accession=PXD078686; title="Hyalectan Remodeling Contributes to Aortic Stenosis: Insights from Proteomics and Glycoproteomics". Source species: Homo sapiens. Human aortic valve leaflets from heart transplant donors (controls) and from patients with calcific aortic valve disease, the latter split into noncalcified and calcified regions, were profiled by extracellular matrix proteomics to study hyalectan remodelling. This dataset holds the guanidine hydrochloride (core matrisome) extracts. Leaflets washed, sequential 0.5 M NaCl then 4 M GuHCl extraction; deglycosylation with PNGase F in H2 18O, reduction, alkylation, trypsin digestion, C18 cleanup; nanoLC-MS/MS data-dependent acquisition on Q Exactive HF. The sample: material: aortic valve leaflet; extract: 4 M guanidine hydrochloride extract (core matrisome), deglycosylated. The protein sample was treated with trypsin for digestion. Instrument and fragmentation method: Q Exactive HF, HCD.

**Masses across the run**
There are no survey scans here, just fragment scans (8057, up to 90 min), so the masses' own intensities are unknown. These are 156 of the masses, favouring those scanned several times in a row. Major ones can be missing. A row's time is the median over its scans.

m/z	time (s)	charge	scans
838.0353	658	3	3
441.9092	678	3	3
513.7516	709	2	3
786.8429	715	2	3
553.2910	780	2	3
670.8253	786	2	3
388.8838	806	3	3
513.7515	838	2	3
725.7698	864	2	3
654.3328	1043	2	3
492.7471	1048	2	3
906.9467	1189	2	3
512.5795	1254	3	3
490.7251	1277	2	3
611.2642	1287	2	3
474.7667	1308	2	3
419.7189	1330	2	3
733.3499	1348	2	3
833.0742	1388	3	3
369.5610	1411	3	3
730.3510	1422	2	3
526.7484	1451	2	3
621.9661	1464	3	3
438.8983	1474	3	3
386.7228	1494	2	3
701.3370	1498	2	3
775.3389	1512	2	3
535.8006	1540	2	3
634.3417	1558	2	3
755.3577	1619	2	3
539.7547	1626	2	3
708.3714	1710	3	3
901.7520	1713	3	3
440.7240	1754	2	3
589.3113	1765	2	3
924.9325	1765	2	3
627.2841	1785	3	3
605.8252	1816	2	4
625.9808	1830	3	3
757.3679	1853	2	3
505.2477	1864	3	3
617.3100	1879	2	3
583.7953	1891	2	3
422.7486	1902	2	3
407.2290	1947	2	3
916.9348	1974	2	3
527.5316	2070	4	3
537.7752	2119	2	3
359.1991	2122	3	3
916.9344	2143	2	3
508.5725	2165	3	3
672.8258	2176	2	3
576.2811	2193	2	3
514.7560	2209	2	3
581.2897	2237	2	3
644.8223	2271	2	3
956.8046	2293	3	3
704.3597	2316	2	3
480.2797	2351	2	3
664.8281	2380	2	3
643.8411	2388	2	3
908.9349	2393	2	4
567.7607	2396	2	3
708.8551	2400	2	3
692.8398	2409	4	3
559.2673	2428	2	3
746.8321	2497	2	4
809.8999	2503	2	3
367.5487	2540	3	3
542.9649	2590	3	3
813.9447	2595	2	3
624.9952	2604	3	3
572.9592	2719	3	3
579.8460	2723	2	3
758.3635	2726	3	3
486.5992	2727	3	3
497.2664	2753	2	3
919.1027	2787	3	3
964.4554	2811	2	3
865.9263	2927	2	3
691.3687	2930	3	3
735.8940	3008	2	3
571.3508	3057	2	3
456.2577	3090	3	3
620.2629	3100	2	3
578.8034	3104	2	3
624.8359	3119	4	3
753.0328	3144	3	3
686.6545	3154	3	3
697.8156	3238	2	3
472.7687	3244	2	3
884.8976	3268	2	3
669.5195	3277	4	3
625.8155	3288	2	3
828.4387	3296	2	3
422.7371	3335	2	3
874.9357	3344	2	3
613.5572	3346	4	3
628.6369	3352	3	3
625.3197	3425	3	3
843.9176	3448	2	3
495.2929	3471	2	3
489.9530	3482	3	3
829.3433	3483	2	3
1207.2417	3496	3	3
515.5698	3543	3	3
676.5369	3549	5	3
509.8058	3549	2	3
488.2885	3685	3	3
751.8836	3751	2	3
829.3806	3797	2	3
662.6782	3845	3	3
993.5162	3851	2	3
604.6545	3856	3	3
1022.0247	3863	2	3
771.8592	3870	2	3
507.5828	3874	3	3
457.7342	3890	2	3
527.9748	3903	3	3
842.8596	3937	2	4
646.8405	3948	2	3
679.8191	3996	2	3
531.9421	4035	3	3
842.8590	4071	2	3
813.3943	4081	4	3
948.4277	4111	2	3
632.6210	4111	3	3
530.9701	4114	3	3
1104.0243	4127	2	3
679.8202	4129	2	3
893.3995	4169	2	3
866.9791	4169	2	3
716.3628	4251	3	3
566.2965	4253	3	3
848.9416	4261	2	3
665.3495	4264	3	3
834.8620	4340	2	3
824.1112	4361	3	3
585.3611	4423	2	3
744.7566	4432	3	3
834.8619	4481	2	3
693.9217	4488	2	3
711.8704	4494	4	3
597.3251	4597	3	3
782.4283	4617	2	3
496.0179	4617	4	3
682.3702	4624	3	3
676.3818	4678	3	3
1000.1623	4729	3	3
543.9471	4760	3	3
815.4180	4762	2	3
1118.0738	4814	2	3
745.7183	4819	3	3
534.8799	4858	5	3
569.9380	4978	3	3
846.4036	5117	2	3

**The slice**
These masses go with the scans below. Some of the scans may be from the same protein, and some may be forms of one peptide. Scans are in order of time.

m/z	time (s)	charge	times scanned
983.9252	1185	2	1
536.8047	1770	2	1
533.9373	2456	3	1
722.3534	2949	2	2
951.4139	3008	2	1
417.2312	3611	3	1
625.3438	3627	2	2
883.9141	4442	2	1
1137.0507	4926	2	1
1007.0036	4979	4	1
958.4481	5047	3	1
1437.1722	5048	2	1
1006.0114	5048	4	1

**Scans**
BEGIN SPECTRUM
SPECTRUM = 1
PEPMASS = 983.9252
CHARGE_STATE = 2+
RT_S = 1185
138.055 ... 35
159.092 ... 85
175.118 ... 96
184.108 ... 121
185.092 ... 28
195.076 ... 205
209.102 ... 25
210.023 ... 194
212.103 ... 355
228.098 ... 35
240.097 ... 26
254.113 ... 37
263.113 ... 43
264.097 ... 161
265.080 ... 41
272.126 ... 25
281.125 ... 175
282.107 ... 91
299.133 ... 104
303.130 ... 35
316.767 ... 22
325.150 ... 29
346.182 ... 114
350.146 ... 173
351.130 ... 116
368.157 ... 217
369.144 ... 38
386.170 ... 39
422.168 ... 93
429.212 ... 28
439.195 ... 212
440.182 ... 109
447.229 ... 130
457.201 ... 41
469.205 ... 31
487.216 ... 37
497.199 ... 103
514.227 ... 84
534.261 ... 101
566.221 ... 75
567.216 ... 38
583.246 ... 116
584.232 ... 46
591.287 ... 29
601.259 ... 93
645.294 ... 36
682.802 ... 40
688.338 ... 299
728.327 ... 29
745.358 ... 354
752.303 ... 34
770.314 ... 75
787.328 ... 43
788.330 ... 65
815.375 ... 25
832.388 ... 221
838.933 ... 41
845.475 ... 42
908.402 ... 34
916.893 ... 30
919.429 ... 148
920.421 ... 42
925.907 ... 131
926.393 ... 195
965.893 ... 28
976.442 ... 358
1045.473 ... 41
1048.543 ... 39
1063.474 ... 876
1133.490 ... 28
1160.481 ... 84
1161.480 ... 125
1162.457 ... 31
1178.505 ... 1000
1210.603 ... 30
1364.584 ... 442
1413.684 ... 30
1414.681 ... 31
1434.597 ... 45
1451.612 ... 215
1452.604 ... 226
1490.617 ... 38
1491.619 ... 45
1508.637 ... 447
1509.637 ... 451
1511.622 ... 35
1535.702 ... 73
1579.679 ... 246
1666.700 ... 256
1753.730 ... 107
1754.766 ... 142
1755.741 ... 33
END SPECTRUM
Proposed peptides: not identified

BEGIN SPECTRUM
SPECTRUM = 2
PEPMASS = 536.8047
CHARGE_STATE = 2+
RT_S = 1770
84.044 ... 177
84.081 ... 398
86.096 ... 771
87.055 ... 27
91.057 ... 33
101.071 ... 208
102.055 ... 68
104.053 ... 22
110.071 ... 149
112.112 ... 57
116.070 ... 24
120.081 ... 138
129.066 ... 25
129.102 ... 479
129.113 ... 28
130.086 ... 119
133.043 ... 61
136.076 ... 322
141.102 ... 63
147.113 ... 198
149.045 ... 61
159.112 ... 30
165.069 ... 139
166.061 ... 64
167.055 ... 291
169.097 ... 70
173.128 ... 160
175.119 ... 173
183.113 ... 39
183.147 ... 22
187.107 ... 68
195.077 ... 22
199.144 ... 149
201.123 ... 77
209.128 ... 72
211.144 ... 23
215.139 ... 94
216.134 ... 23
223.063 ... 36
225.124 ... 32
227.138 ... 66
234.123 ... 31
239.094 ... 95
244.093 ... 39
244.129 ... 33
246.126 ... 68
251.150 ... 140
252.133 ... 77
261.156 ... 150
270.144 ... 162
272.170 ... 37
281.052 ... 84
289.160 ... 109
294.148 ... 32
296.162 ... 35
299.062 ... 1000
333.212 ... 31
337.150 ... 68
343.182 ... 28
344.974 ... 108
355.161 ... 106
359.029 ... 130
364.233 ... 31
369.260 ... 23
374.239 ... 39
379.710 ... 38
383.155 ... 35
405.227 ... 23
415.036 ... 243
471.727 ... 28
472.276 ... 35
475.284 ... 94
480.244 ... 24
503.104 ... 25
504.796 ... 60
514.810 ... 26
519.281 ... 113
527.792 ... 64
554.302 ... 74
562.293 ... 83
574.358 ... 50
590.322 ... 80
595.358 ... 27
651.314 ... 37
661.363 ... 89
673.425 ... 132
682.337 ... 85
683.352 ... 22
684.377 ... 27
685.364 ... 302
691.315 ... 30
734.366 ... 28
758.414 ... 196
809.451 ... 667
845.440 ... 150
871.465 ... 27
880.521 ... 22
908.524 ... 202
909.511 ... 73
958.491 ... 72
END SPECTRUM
Proposed peptides:
1. QDGVVVTINK	secure, 99%
From: Inter-alpha-trypsin inhibitor heavy chain H1 (ITIH1, P19827)
Peaks accounted for:
147.113 → y1
261.156 → y2
374.239 → y3
475.284 → y4
574.358 → y5
673.425 → y6
244.093 → b2
129.102 → y1-H2O
130.086 → y1-NH3
244.129 → y2-NH3
383.155 → b4-NH3
682.337 → b7-NH3
101.071 → a1
84.044 → imm. Q-NH3
84.081 → imm. K-NH3
86.096 → imm. L/I
87.055 → imm. N

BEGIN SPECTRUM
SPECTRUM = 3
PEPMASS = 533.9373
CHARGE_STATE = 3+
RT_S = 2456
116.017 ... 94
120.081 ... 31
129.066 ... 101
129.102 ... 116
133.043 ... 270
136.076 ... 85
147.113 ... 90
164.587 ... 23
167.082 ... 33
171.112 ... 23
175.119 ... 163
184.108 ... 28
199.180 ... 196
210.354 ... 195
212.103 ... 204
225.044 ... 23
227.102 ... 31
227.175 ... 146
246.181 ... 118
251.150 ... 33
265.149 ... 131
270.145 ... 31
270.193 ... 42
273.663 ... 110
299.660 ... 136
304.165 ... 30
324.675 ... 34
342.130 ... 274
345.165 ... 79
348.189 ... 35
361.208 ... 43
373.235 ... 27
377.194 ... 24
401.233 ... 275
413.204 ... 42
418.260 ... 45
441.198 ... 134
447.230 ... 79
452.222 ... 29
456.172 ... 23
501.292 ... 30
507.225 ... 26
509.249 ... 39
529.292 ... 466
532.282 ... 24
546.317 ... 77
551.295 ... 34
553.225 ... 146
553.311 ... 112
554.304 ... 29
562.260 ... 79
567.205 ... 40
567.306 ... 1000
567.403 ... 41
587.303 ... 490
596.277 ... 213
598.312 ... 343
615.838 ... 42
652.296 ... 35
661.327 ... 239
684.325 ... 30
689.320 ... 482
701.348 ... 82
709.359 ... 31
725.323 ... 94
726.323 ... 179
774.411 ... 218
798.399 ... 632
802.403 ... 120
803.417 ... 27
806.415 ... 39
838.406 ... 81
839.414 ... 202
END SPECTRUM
Proposed peptides:
1. RLMQC[+57.0215]LPNPEDVK	secure, 99%
From: C4b-binding protein alpha chain (C4BPA, P04003)
Peaks accounted for:
147.113 → y1
246.181 → y2
361.208 → y3
587.303 → y5
701.348 → y6
798.399 → y7
270.193 → b2
401.233 → b3
529.292 → b4
265.149 → b4 2+
689.320 → b5
345.165 → b5 2+
802.403 → b6
129.102 → y1-H2O
684.325 → y6-NH3
373.235 → a3
661.327 → a5
774.411 → a6
342.130 → int(PED)
441.198 → int(PEDV)
456.172 → int(NPED)
553.225 → int(PNPED)
652.296 → int(PNPEDV)
133.043 → imm. C(cam)
Further peaks fit a co-eluting peptide: LLIYDASNR [z=2] - y1 175.119, b2 227.175, y4 447.230, y5 562.260, y6 725.323, y7 838.406

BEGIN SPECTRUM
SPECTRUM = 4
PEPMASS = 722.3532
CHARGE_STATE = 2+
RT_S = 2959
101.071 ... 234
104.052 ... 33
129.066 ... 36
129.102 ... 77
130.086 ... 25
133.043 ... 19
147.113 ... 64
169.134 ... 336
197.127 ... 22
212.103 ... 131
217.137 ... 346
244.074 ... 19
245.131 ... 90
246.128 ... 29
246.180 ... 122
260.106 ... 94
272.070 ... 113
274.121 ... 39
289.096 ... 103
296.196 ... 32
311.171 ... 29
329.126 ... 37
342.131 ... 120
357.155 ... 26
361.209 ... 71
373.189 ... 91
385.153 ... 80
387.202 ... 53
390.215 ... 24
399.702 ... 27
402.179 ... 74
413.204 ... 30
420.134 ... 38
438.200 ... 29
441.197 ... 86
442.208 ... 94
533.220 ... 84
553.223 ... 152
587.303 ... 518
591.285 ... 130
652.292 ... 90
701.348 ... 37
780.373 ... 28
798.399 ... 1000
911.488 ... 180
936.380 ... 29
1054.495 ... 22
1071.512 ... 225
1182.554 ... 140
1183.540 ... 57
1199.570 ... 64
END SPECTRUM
Relative to scan 3, this peptide measures about 156.10 Da lighter. The peaks in common include that scan's y1, y2, y3, y5, y6 and y7. Moved by the same mass: scan 3's b3 to 245.131 (b2 here), b4 to 373.189 (b3 here), b5 to 533.220 (b4 here).
Proposed peptides:
1. LMQC[+57.0215]LPNPEDVK	secure, 99%
From: C4b-binding protein alpha chain (C4BPA, P04003)
Peaks accounted for:
147.113 → y1
246.180 → y2
361.209 → y3
587.303 → y5
701.348 → y6
798.399 → y7
399.702 → y7 2+
911.488 → y8
1071.512 → y9
1199.570 → y10
245.131 → b2
373.189 → b3
533.220 → b4
129.102 → y1-H2O
130.086 → y1-NH3
1054.495 → y9-NH3
1182.554 → y10-NH3
591.285 → y10-H2O 2+
217.137 → a2
212.103 → int(PN)
246.128 → int(C[+57.0215]L-CO)
260.106 → int(MQ)
274.121 → int(C[+57.0215]L)
289.096 → int(QC[+57.0215])
342.131 → int(PED)
402.179 → int(QC[+57.0215]L)
420.134 → int(MQC[+57.0215])
438.200 → int(PNPE)
441.197 → int(PEDV)
553.223 → int(PNPED)
652.292 → int(PNPEDV)
101.071 → imm. Q
104.052 → imm. M
133.043 → imm. C(cam)

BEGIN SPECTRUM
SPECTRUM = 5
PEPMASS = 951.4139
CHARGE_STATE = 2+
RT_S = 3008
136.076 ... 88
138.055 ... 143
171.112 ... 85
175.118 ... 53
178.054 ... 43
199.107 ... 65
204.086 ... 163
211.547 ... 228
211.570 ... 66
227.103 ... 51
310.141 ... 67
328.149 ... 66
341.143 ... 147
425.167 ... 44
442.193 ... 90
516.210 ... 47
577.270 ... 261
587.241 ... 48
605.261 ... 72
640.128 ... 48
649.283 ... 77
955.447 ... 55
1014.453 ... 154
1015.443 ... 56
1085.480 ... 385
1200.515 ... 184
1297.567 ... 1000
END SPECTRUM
Proposed peptides:
1. TPENYPN[+0.9840]AGLTMNYC[+57.0215]R	uncertain, 40%
From: Plasminogen (PLG, P00747), if the peptide is right
Peaks accounted for:
175.118 → y1
1014.453 → y8
1085.480 → y9
1200.515 → y10
1297.567 → y11
649.283 → y11 2+
199.107 → b2
328.149 → b3
442.193 → b4
605.261 → b5
310.141 → b3-H2O
425.167 → b4-NH3
587.241 → b5-H2O
171.112 → a2
227.103 → int(PE)
341.143 → int(PEN)
136.076 → imm. Y

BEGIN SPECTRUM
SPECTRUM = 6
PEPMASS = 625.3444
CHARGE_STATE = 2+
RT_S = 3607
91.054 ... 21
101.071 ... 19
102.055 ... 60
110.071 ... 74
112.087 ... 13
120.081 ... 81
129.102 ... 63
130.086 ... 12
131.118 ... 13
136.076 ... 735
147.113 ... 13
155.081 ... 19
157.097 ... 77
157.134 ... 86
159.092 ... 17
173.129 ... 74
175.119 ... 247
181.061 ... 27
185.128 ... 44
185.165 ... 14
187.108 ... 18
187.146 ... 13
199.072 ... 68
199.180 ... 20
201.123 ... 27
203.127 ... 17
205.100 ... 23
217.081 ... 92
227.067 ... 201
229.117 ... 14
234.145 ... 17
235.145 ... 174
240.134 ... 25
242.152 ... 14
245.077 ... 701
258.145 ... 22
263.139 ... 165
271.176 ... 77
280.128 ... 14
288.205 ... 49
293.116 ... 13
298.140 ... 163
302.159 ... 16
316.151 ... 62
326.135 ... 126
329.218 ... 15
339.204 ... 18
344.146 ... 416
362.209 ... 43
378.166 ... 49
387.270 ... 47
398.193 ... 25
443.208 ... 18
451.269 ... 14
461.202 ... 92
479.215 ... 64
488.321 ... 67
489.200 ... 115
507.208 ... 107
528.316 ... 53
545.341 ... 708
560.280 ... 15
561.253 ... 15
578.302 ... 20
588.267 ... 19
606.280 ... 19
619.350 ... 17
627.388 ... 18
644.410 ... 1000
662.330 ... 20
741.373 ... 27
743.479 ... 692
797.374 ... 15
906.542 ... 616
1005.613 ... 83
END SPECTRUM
Proposed peptides:
1. EDVYVVGTVLR	secure, 99%
From: C4b-binding protein alpha chain (C4BPA, P04003)
Peaks accounted for:
175.119 → y1
288.205 → y2
387.270 → y3
488.321 → y4
545.341 → y5
644.410 → y6
743.479 → y7
906.542 → y8
1005.613 → y9
245.077 → b2
344.146 → b3
507.208 → b4
606.280 → b5
271.176 → y2-NH3
528.316 → y5-NH3
627.388 → y6-NH3
227.067 → b2-H2O
326.135 → b3-H2O
489.200 → b4-H2O
588.267 → b5-H2O
102.055 → a1
217.081 → a2
316.151 → a3
479.215 → a4
129.102 → int(VG-CO)
157.097 → int(VG)
173.129 → int(TV-CO)
201.123 → int(TV)
235.145 → int(VY-CO)
240.134 → int(VGT-H2O)
258.145 → int(VGT)
263.139 → int(VY)
362.209 → int(VYV)
378.166 → int(DVY)
112.087 → imm. R-NH3
136.076 → imm. Y

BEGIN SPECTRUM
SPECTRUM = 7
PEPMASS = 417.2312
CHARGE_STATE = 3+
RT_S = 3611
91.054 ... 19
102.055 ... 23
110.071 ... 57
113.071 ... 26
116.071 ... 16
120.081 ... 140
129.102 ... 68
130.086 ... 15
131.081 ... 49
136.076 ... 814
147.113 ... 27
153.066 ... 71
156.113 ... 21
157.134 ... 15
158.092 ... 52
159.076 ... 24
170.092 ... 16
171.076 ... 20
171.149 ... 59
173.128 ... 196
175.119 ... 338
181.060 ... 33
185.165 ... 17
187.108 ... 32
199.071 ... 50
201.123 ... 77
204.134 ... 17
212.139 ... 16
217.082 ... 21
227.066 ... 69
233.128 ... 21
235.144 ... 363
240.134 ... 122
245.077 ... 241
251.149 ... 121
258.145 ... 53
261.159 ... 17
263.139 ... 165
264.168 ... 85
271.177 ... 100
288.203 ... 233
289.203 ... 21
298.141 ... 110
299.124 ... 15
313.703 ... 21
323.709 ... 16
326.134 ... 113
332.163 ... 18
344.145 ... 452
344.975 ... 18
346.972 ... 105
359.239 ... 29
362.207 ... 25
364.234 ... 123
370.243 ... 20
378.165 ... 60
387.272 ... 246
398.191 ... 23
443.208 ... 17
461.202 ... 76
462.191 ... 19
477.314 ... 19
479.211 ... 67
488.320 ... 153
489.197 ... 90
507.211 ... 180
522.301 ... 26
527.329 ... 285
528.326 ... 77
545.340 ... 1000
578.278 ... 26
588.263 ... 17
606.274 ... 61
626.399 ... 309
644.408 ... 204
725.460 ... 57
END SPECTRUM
The same neutral mass as scan 6, at another charge and at about the same time. Shared peaks include scan 6's b4, b5, y1, y2, y3, y4, y5 and y6.
Proposed peptides:
1. EDVYVVGTVLR	secure, 99%
From: C4b-binding protein alpha chain (C4BPA, P04003)
Peaks accounted for:
175.119 → y1
288.203 → y2
387.272 → y3
488.320 → y4
545.340 → y5
644.408 → y6
245.077 → b2
344.145 → b3
507.211 → b4
606.274 → b5
158.092 → y1-NH3
271.177 → y2-NH3
370.243 → y3-NH3
527.329 → y5-H2O
264.168 → y5-H2O 2+
626.399 → y6-H2O
313.703 → y6-H2O 2+
725.460 → y7-H2O
227.066 → b2-H2O
326.134 → b3-H2O
489.197 → b4-H2O
588.263 → b5-H2O
102.055 → a1
217.082 → a2
479.211 → a4
578.278 → a5
131.081 → int(GT-CO)
159.076 → int(GT)
173.128 → int(TV-CO)
201.123 → int(TV)
235.144 → int(VY-CO)
240.134 → int(VGT-H2O)
258.145 → int(VGT)
263.139 → int(VY)
362.207 → int(VYV)
378.165 → int(DVY)
136.076 → imm. Y

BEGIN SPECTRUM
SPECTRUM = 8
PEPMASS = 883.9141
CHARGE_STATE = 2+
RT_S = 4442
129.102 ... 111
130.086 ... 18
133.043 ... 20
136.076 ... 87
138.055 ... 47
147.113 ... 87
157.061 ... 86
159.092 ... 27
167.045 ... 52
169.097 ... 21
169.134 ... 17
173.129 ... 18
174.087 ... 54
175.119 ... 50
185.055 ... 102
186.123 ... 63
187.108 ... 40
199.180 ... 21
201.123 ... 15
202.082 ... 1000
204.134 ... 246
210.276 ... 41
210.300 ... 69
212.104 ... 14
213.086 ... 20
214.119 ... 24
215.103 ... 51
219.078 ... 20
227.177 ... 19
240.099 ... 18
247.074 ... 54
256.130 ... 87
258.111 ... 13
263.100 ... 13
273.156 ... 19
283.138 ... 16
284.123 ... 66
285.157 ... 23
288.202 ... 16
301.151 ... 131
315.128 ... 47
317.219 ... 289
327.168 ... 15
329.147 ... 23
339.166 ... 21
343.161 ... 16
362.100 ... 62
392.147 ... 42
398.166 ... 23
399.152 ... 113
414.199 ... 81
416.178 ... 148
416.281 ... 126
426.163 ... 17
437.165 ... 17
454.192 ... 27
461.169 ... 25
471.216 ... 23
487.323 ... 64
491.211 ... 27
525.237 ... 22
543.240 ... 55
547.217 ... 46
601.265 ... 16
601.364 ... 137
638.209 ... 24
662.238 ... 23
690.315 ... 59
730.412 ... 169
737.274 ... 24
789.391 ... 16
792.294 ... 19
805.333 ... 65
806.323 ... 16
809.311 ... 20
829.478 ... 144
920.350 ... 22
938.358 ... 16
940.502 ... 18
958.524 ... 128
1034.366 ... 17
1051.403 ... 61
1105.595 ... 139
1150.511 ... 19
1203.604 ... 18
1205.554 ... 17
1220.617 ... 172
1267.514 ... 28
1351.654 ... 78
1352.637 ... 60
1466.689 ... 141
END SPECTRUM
Proposed peptides:
1. SNVDMDFEVENAVLGK	secure, 99%
From: Coagulation factor XIII A chain (F13A1, P00488)
Peaks accounted for:
147.113 → y1
204.134 → y2
317.219 → y3
416.281 → y4
487.323 → y5
601.364 → y6
730.412 → y7
829.478 → y8
958.524 → y9
1105.595 → y10
1220.617 → y11
1351.654 → y12
1466.689 → y13
202.082 → b2
301.151 → b3
416.178 → b4
547.217 → b5
662.238 → b6
809.311 → b7
938.358 → b8
129.102 → y1-H2O
130.086 → y1-NH3
186.123 → y2-H2O
187.108 → y2-NH3
940.502 → y9-H2O
1203.604 → y11-NH3
185.055 → b2-NH3
283.138 → b3-H2O
284.123 → b3-NH3
398.166 → b4-H2O
399.152 → b4-NH3
792.294 → b7-NH3
920.350 → b8-H2O
174.087 → a2
273.156 → a3
214.119 → int(NV)
215.103 → int(VD)
219.078 → int(DM-CO)
247.074 → int(DM)
285.157 → int(NAV)
315.128 → int(ENA)
329.147 → int(NVD)
343.161 → int(VEN)
362.100 → int(DMD)
392.147 → int(DFE)
414.199 → int(VENA)
461.169 → int(VDMD)
491.211 → int(DFEV)

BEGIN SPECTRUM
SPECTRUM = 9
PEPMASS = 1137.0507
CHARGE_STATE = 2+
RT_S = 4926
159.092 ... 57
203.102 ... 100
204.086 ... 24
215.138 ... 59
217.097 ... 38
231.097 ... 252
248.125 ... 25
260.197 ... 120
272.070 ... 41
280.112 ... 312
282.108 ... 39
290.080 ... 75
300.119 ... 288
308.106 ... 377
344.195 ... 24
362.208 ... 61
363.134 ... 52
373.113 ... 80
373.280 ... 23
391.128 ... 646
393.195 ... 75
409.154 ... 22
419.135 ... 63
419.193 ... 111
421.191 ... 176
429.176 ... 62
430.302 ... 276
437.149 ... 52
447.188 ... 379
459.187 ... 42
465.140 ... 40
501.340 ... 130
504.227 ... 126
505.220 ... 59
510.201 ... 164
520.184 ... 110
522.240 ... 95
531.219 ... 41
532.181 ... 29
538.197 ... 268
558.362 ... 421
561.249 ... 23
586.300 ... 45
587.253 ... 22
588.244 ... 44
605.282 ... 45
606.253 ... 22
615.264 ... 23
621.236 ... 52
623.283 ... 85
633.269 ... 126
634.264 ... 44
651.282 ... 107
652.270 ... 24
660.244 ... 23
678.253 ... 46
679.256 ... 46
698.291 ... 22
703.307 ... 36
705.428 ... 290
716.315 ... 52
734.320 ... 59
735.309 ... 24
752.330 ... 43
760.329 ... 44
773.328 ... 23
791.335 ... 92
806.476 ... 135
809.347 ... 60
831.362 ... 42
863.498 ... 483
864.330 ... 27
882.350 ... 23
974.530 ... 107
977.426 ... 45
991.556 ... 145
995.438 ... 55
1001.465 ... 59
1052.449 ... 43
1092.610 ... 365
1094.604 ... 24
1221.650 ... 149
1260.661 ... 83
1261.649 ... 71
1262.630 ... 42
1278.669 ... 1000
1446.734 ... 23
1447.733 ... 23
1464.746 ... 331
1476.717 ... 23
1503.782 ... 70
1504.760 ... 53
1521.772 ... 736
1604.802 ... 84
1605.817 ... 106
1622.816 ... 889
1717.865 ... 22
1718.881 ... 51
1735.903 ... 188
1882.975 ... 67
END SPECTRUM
Proposed peptides:
1. TEC[+57.0215]FITGWGETQGTFGAGLLK	secure, 99%
From: Plasminogen (PLG, P00747)
Peaks accounted for:
260.197 → y2
373.280 → y3
430.302 → y4
501.340 → y5
558.362 → y6
705.428 → y7
806.476 → y8
863.498 → y9
991.556 → y10
1092.610 → y11
1221.650 → y12
1278.669 → y13
1464.746 → y14
1521.772 → y15
1622.816 → y16
1735.903 → y17
1882.975 → y18
231.097 → b2
391.128 → b3
538.197 → b4
651.282 → b5
752.330 → b6
809.347 → b7
995.438 → b8
1052.449 → b9
974.530 → y10-NH3
1260.661 → y13-H2O
1261.649 → y13-NH3
1446.734 → y14-H2O
1447.733 → y14-NH3
1604.802 → y16-H2O
1718.881 → y17-NH3
520.184 → b4-H2O
633.269 → b5-H2O
734.320 → b6-H2O
791.335 → b7-H2O
977.426 → b8-H2O
203.102 → a2
363.134 → a3
510.201 → a4
623.283 → a5
215.138 → int(IT)
272.070 → int(EC[+57.0215]-H2O)
280.112 → int(C[+57.0215]F-CO)
290.080 → int(EC[+57.0215])
308.106 → int(C[+57.0215]F)
344.195 → int(FIT-H2O)
362.208 → int(FIT)
419.135 → int(EC[+57.0215]F-H2O)
421.191 → int(C[+57.0215]FI)
437.149 → int(EC[+57.0215]F)
522.240 → int(C[+57.0215]FIT)
159.092 → imm. W
1605.817 → y16-H2O isotope

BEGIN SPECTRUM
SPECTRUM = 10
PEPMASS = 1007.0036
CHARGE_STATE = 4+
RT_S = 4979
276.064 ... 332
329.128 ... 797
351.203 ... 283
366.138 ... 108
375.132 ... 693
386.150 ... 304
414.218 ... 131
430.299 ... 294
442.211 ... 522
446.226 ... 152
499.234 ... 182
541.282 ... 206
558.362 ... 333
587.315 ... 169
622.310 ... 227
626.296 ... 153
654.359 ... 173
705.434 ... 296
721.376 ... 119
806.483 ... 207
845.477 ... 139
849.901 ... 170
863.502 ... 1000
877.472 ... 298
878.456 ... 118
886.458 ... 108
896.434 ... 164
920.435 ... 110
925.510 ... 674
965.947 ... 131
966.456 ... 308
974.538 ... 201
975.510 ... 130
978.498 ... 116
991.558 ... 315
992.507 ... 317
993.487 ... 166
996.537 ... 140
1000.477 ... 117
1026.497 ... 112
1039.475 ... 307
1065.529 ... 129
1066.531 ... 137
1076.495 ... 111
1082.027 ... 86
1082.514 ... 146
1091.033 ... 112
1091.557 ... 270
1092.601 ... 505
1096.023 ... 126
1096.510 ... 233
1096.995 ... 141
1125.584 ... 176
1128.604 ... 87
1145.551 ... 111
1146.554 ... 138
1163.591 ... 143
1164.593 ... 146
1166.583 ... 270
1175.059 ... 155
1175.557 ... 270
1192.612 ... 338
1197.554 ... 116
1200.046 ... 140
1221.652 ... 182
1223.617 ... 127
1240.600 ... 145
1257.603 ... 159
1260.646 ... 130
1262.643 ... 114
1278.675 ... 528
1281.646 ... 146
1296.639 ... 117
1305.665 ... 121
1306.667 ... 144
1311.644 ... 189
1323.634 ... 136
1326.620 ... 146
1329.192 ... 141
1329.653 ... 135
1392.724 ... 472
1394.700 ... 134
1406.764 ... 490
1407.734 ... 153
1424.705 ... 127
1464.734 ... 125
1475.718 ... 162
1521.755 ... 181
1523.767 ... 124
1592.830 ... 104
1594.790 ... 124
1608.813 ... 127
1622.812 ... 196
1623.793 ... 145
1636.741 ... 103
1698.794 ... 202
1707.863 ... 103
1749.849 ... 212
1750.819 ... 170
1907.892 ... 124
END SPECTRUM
Compared with scan 9, this peptide measures about 1751.90 Da heavier. Recurring here: scan 9's y9, y10, y11, y12, y13, y14, y15 and y16.
Proposed peptides:
1. VIPAC[+57.0215]LPSPNYVVADRTEC[+57.0215]FITGWGETQGTFGAGLLK	probable, 90%
From: Plasminogen (PLG, P00747)
Peaks accounted for:
430.299 → y4
558.362 → y6
705.434 → y7
806.483 → y8
863.502 → y9
991.558 → y10
1092.601 → y11
1221.652 → y12
1278.675 → y13
1464.734 → y14
1521.755 → y15
1622.812 → y16
541.282 → b5
654.359 → b6
1145.551 → b20 2+
845.477 → y9-H2O
974.538 → y10-NH3
1260.646 → y13-H2O
1392.724 → b13-H2O
329.128 → int(PAC[+57.0215])
442.211 → int(IPAC[+57.0215])
626.296 → int(PAC[+57.0215]LPS)
Further peaks fit a co-eluting peptide: C[+57.0215]DVMYGIEDTQDTVSLTVDGVVFHYR [z=3] - b2 276.064, b3 375.132, y4 622.310, y5 721.376, y7 877.472, y9 1091.557, y10 1192.612, y15 1707.863

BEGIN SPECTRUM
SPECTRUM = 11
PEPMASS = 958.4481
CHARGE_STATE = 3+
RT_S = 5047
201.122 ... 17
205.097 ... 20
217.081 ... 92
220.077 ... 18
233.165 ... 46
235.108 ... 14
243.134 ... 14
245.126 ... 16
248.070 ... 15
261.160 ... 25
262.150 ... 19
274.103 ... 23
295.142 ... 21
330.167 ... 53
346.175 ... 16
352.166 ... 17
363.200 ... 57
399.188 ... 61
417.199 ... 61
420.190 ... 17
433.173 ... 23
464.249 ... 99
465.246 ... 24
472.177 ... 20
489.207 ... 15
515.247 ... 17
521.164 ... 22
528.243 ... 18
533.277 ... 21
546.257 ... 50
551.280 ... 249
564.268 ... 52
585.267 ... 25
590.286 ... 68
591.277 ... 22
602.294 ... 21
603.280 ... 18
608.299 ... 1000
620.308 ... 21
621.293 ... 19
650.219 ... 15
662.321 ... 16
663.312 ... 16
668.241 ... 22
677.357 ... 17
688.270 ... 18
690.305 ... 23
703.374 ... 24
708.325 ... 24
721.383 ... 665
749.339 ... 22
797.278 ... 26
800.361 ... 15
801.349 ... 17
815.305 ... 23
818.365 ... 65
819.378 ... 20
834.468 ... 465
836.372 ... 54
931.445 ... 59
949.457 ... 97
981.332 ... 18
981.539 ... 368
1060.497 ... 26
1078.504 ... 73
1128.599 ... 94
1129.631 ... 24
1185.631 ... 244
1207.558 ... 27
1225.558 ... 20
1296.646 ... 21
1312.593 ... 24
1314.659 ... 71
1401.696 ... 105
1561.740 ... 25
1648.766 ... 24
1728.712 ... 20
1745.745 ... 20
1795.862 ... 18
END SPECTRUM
Proposed peptides:
1. TDLSFGSQIEFSC[+57.0215]SEGFFLIGSTTSR	secure, 99%
From: C4b-binding protein alpha chain (C4BPA, P04003)
Peaks accounted for:
262.150 → y2
363.200 → y3
464.249 → y4
551.280 → y5
608.299 → y6
721.383 → y7
834.468 → y8
981.539 → y9
1128.599 → y10
1185.631 → y11
1314.659 → y12
1401.696 → y13
1561.740 → y14
1648.766 → y15
1795.862 → y16
217.081 → b2
330.167 → b3
417.199 → b4
564.268 → b5
621.293 → b6
708.325 → b7
836.372 → b8
949.457 → b9
1078.504 → b10
1225.558 → b11
1312.593 → b12
1745.745 → b16
245.126 → y2-NH3
346.175 → y3-NH3
533.277 → y5-H2O
590.286 → y6-H2O
591.277 → y6-NH3
703.374 → y7-H2O
1296.646 → y12-H2O
399.188 → b4-H2O
546.257 → b5-H2O
603.280 → b6-H2O
690.305 → b7-H2O
818.365 → b8-H2O
931.445 → b9-H2O
1060.497 → b10-H2O
1207.558 → b11-H2O
1728.712 → b16-NH3
201.122 → int(LS)
205.097 → int(FG)
220.077 → int(SC[+57.0215]-CO)
233.165 → int(FL-CO)
235.108 → int(SF)
243.134 → int(IE)
248.070 → int(SC[+57.0215])
261.160 → int(FL)
274.103 → int(SEG)
295.142 → int(FF)
352.166 → int(GFF)
420.190 → int(FGSQ)

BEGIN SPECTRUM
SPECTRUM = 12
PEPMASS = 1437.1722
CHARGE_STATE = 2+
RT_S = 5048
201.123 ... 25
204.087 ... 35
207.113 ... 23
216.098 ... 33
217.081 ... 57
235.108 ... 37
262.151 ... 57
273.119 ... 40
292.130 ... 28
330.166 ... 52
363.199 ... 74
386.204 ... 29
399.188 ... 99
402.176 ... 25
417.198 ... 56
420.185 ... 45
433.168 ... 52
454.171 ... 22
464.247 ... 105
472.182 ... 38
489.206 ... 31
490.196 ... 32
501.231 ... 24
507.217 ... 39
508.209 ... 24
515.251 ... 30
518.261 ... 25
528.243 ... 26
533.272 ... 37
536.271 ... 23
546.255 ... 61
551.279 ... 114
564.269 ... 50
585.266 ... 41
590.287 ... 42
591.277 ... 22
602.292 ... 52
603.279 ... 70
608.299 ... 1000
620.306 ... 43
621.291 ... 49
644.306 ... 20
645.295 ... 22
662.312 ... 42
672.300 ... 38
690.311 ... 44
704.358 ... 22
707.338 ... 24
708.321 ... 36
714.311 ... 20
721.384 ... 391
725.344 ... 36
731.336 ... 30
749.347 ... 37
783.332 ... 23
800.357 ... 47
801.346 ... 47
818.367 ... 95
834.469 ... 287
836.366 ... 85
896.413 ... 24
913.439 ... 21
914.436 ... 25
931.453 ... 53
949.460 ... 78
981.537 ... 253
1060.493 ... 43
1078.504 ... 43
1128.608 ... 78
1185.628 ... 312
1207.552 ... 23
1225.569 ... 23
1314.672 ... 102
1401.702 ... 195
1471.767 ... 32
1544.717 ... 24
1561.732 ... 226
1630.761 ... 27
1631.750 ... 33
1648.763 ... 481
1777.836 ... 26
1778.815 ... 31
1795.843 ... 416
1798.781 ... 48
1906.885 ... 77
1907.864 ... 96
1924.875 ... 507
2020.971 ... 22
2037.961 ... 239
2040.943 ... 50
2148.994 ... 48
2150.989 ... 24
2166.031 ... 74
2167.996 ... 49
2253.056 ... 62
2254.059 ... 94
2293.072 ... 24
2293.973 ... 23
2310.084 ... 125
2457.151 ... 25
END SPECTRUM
Same neutral mass as scan 11, in a different charge state and at about the same time. Recurring here: scan 11's y9, y10, y11, y12, y13, y14, y15 and y16.
Proposed peptides:
1. TDLSFGSQIEFSC[+57.0215]SEGFFLIGSTTSR	secure, 99%
From: C4b-binding protein alpha chain (C4BPA, P04003)
Peaks accounted for:
262.151 → y2
363.199 → y3
464.247 → y4
551.279 → y5
608.299 → y6
721.384 → y7
834.469 → y8
981.537 → y9
1128.608 → y10
1185.628 → y11
1314.672 → y12
1401.702 → y13
1561.732 → y14
1648.763 → y15
1795.843 → y16
1924.875 → y17
2037.961 → y18
2166.031 → y19
2253.056 → y20
2310.084 → y21
2457.151 → y22
217.081 → b2
330.166 → b3
417.198 → b4
564.269 → b5
621.291 → b6
708.321 → b7
949.460 → b9
1078.504 → b10
1225.569 → b11
533.272 → y5-H2O
590.287 → y6-H2O
591.277 → y6-NH3
704.358 → y7-NH3
1544.717 → y14-NH3
1630.761 → y15-H2O
1631.750 → y15-NH3
1777.836 → y16-H2O
1778.815 → y16-NH3
1907.864 → y17-NH3
2148.994 → y19-NH3
399.188 → b4-H2O
546.255 → b5-H2O
603.279 → b6-H2O
690.311 → b7-H2O
818.367 → b8-H2O
931.453 → b9-H2O
1060.493 → b10-H2O
536.271 → a5
201.123 → int(LS)
207.113 → int(SF-CO)
216.098 → int(SQ)
235.108 → int(SF)
273.119 → int(GSQ)
292.130 → int(SFG)
386.204 → int(GSQI)
420.185 → int(FGSQ)
518.261 → int(QIEF)
2254.059 → y20 isotope

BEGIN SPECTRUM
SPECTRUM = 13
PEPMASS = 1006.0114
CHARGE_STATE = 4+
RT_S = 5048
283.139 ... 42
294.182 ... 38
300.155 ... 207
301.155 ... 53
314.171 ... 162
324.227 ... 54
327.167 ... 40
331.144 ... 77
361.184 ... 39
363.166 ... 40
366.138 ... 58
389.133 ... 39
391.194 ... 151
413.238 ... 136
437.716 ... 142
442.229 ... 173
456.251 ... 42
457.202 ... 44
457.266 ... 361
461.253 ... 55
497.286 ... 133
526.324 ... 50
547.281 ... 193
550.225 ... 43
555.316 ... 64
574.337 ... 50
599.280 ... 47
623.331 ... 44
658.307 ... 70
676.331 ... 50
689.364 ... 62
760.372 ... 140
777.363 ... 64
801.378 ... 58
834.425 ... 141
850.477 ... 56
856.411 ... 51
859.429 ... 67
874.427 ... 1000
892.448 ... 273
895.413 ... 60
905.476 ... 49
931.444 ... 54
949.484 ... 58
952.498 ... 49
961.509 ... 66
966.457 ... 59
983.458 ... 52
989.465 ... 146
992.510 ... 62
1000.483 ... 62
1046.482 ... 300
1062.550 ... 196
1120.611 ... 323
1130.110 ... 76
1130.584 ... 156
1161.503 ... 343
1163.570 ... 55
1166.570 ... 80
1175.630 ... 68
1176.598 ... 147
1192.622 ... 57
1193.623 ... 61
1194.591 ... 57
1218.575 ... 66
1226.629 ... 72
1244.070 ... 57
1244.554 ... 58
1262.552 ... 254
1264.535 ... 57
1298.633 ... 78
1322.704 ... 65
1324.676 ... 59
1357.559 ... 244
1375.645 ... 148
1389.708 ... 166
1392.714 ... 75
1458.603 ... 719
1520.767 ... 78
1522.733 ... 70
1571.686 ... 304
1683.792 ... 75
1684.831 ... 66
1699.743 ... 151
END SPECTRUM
Proposed peptides:
1. GIEILNQVQESLPELSNHASILIM[+15.9949]LTDGDPTEGVTDR	probable, 90%
From: Inter-alpha-trypsin inhibitor heavy chain H1 (ITIH1, P19827)
Peaks accounted for:
391.194 → y3
547.281 → y5
676.331 → y6
777.363 → y7
874.427 → y8
437.716 → y8 2+
989.465 → y9
1046.482 → y10
1161.503 → y11
1262.552 → y12
1375.645 → y13
300.155 → b3
413.238 → b4
526.324 → b5
1193.623 → b22 2+
658.307 → y6-H2O
856.411 → y8-H2O
1244.554 → y12-H2O
1684.831 → y16-CH4SO
966.457 → y18-NH3 2+
623.331 → b6-NH3
850.477 → b8-NH3
1194.591 → b11-NH3
992.510 → b18-H2O 2+
389.133 → int(TDGD)

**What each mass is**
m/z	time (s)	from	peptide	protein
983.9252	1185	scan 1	unknown	-
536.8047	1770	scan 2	QDGVVVTINK	ITIH1
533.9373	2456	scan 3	RLMQC[+57.0215]LPNPEDVK	C4BPA
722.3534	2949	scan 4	LMQC[+57.0215]LPNPEDVK	C4BPA
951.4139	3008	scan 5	TPENYPN[+0.9840]AGLTMNYC[+57.0215]R (only a guess)	PLG, if the peptide is right
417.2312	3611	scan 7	EDVYVVGTVLR	C4BPA
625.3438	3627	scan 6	EDVYVVGTVLR	C4BPA
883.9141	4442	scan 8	SNVDMDFEVENAVLGK	F13A1
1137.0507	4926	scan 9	TEC[+57.0215]FITGWGETQGTFGAGLLK	PLG
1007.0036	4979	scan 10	VIPAC[+57.0215]LPSPNYVVADRTEC[+57.0215]FITGWGETQGTFGAGLLK	PLG
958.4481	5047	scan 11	TDLSFGSQIEFSC[+57.0215]SEGFFLIGSTTSR	C4BPA
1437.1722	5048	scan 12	TDLSFGSQIEFSC[+57.0215]SEGFFLIGSTTSR	C4BPA
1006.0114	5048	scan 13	GIEILNQVQESLPELSNHASILIM[+15.9949]LTDGDPTEGVTDR	ITIH1

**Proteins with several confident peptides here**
- Scans 2 and 13: 2 peptides of Inter-alpha-trypsin inhibitor heavy chain H1 (ITIH1, P19827). These scans cover residues 377-413 and 772-781 of its 911 residues.
- Scans 3, 4, 6, 7, 11 and 12: 4 peptides of C4b-binding protein alpha chain (C4BPA, P04003). These scans cover residues 128-153, 319-329 and 554-566 of its 597 residues.
- Scans 9 and 10: 2 peptides of Plasminogen (PLG, P00747). These scans cover residues 681-717 of its 810 residues. Scan 5 may belong here too.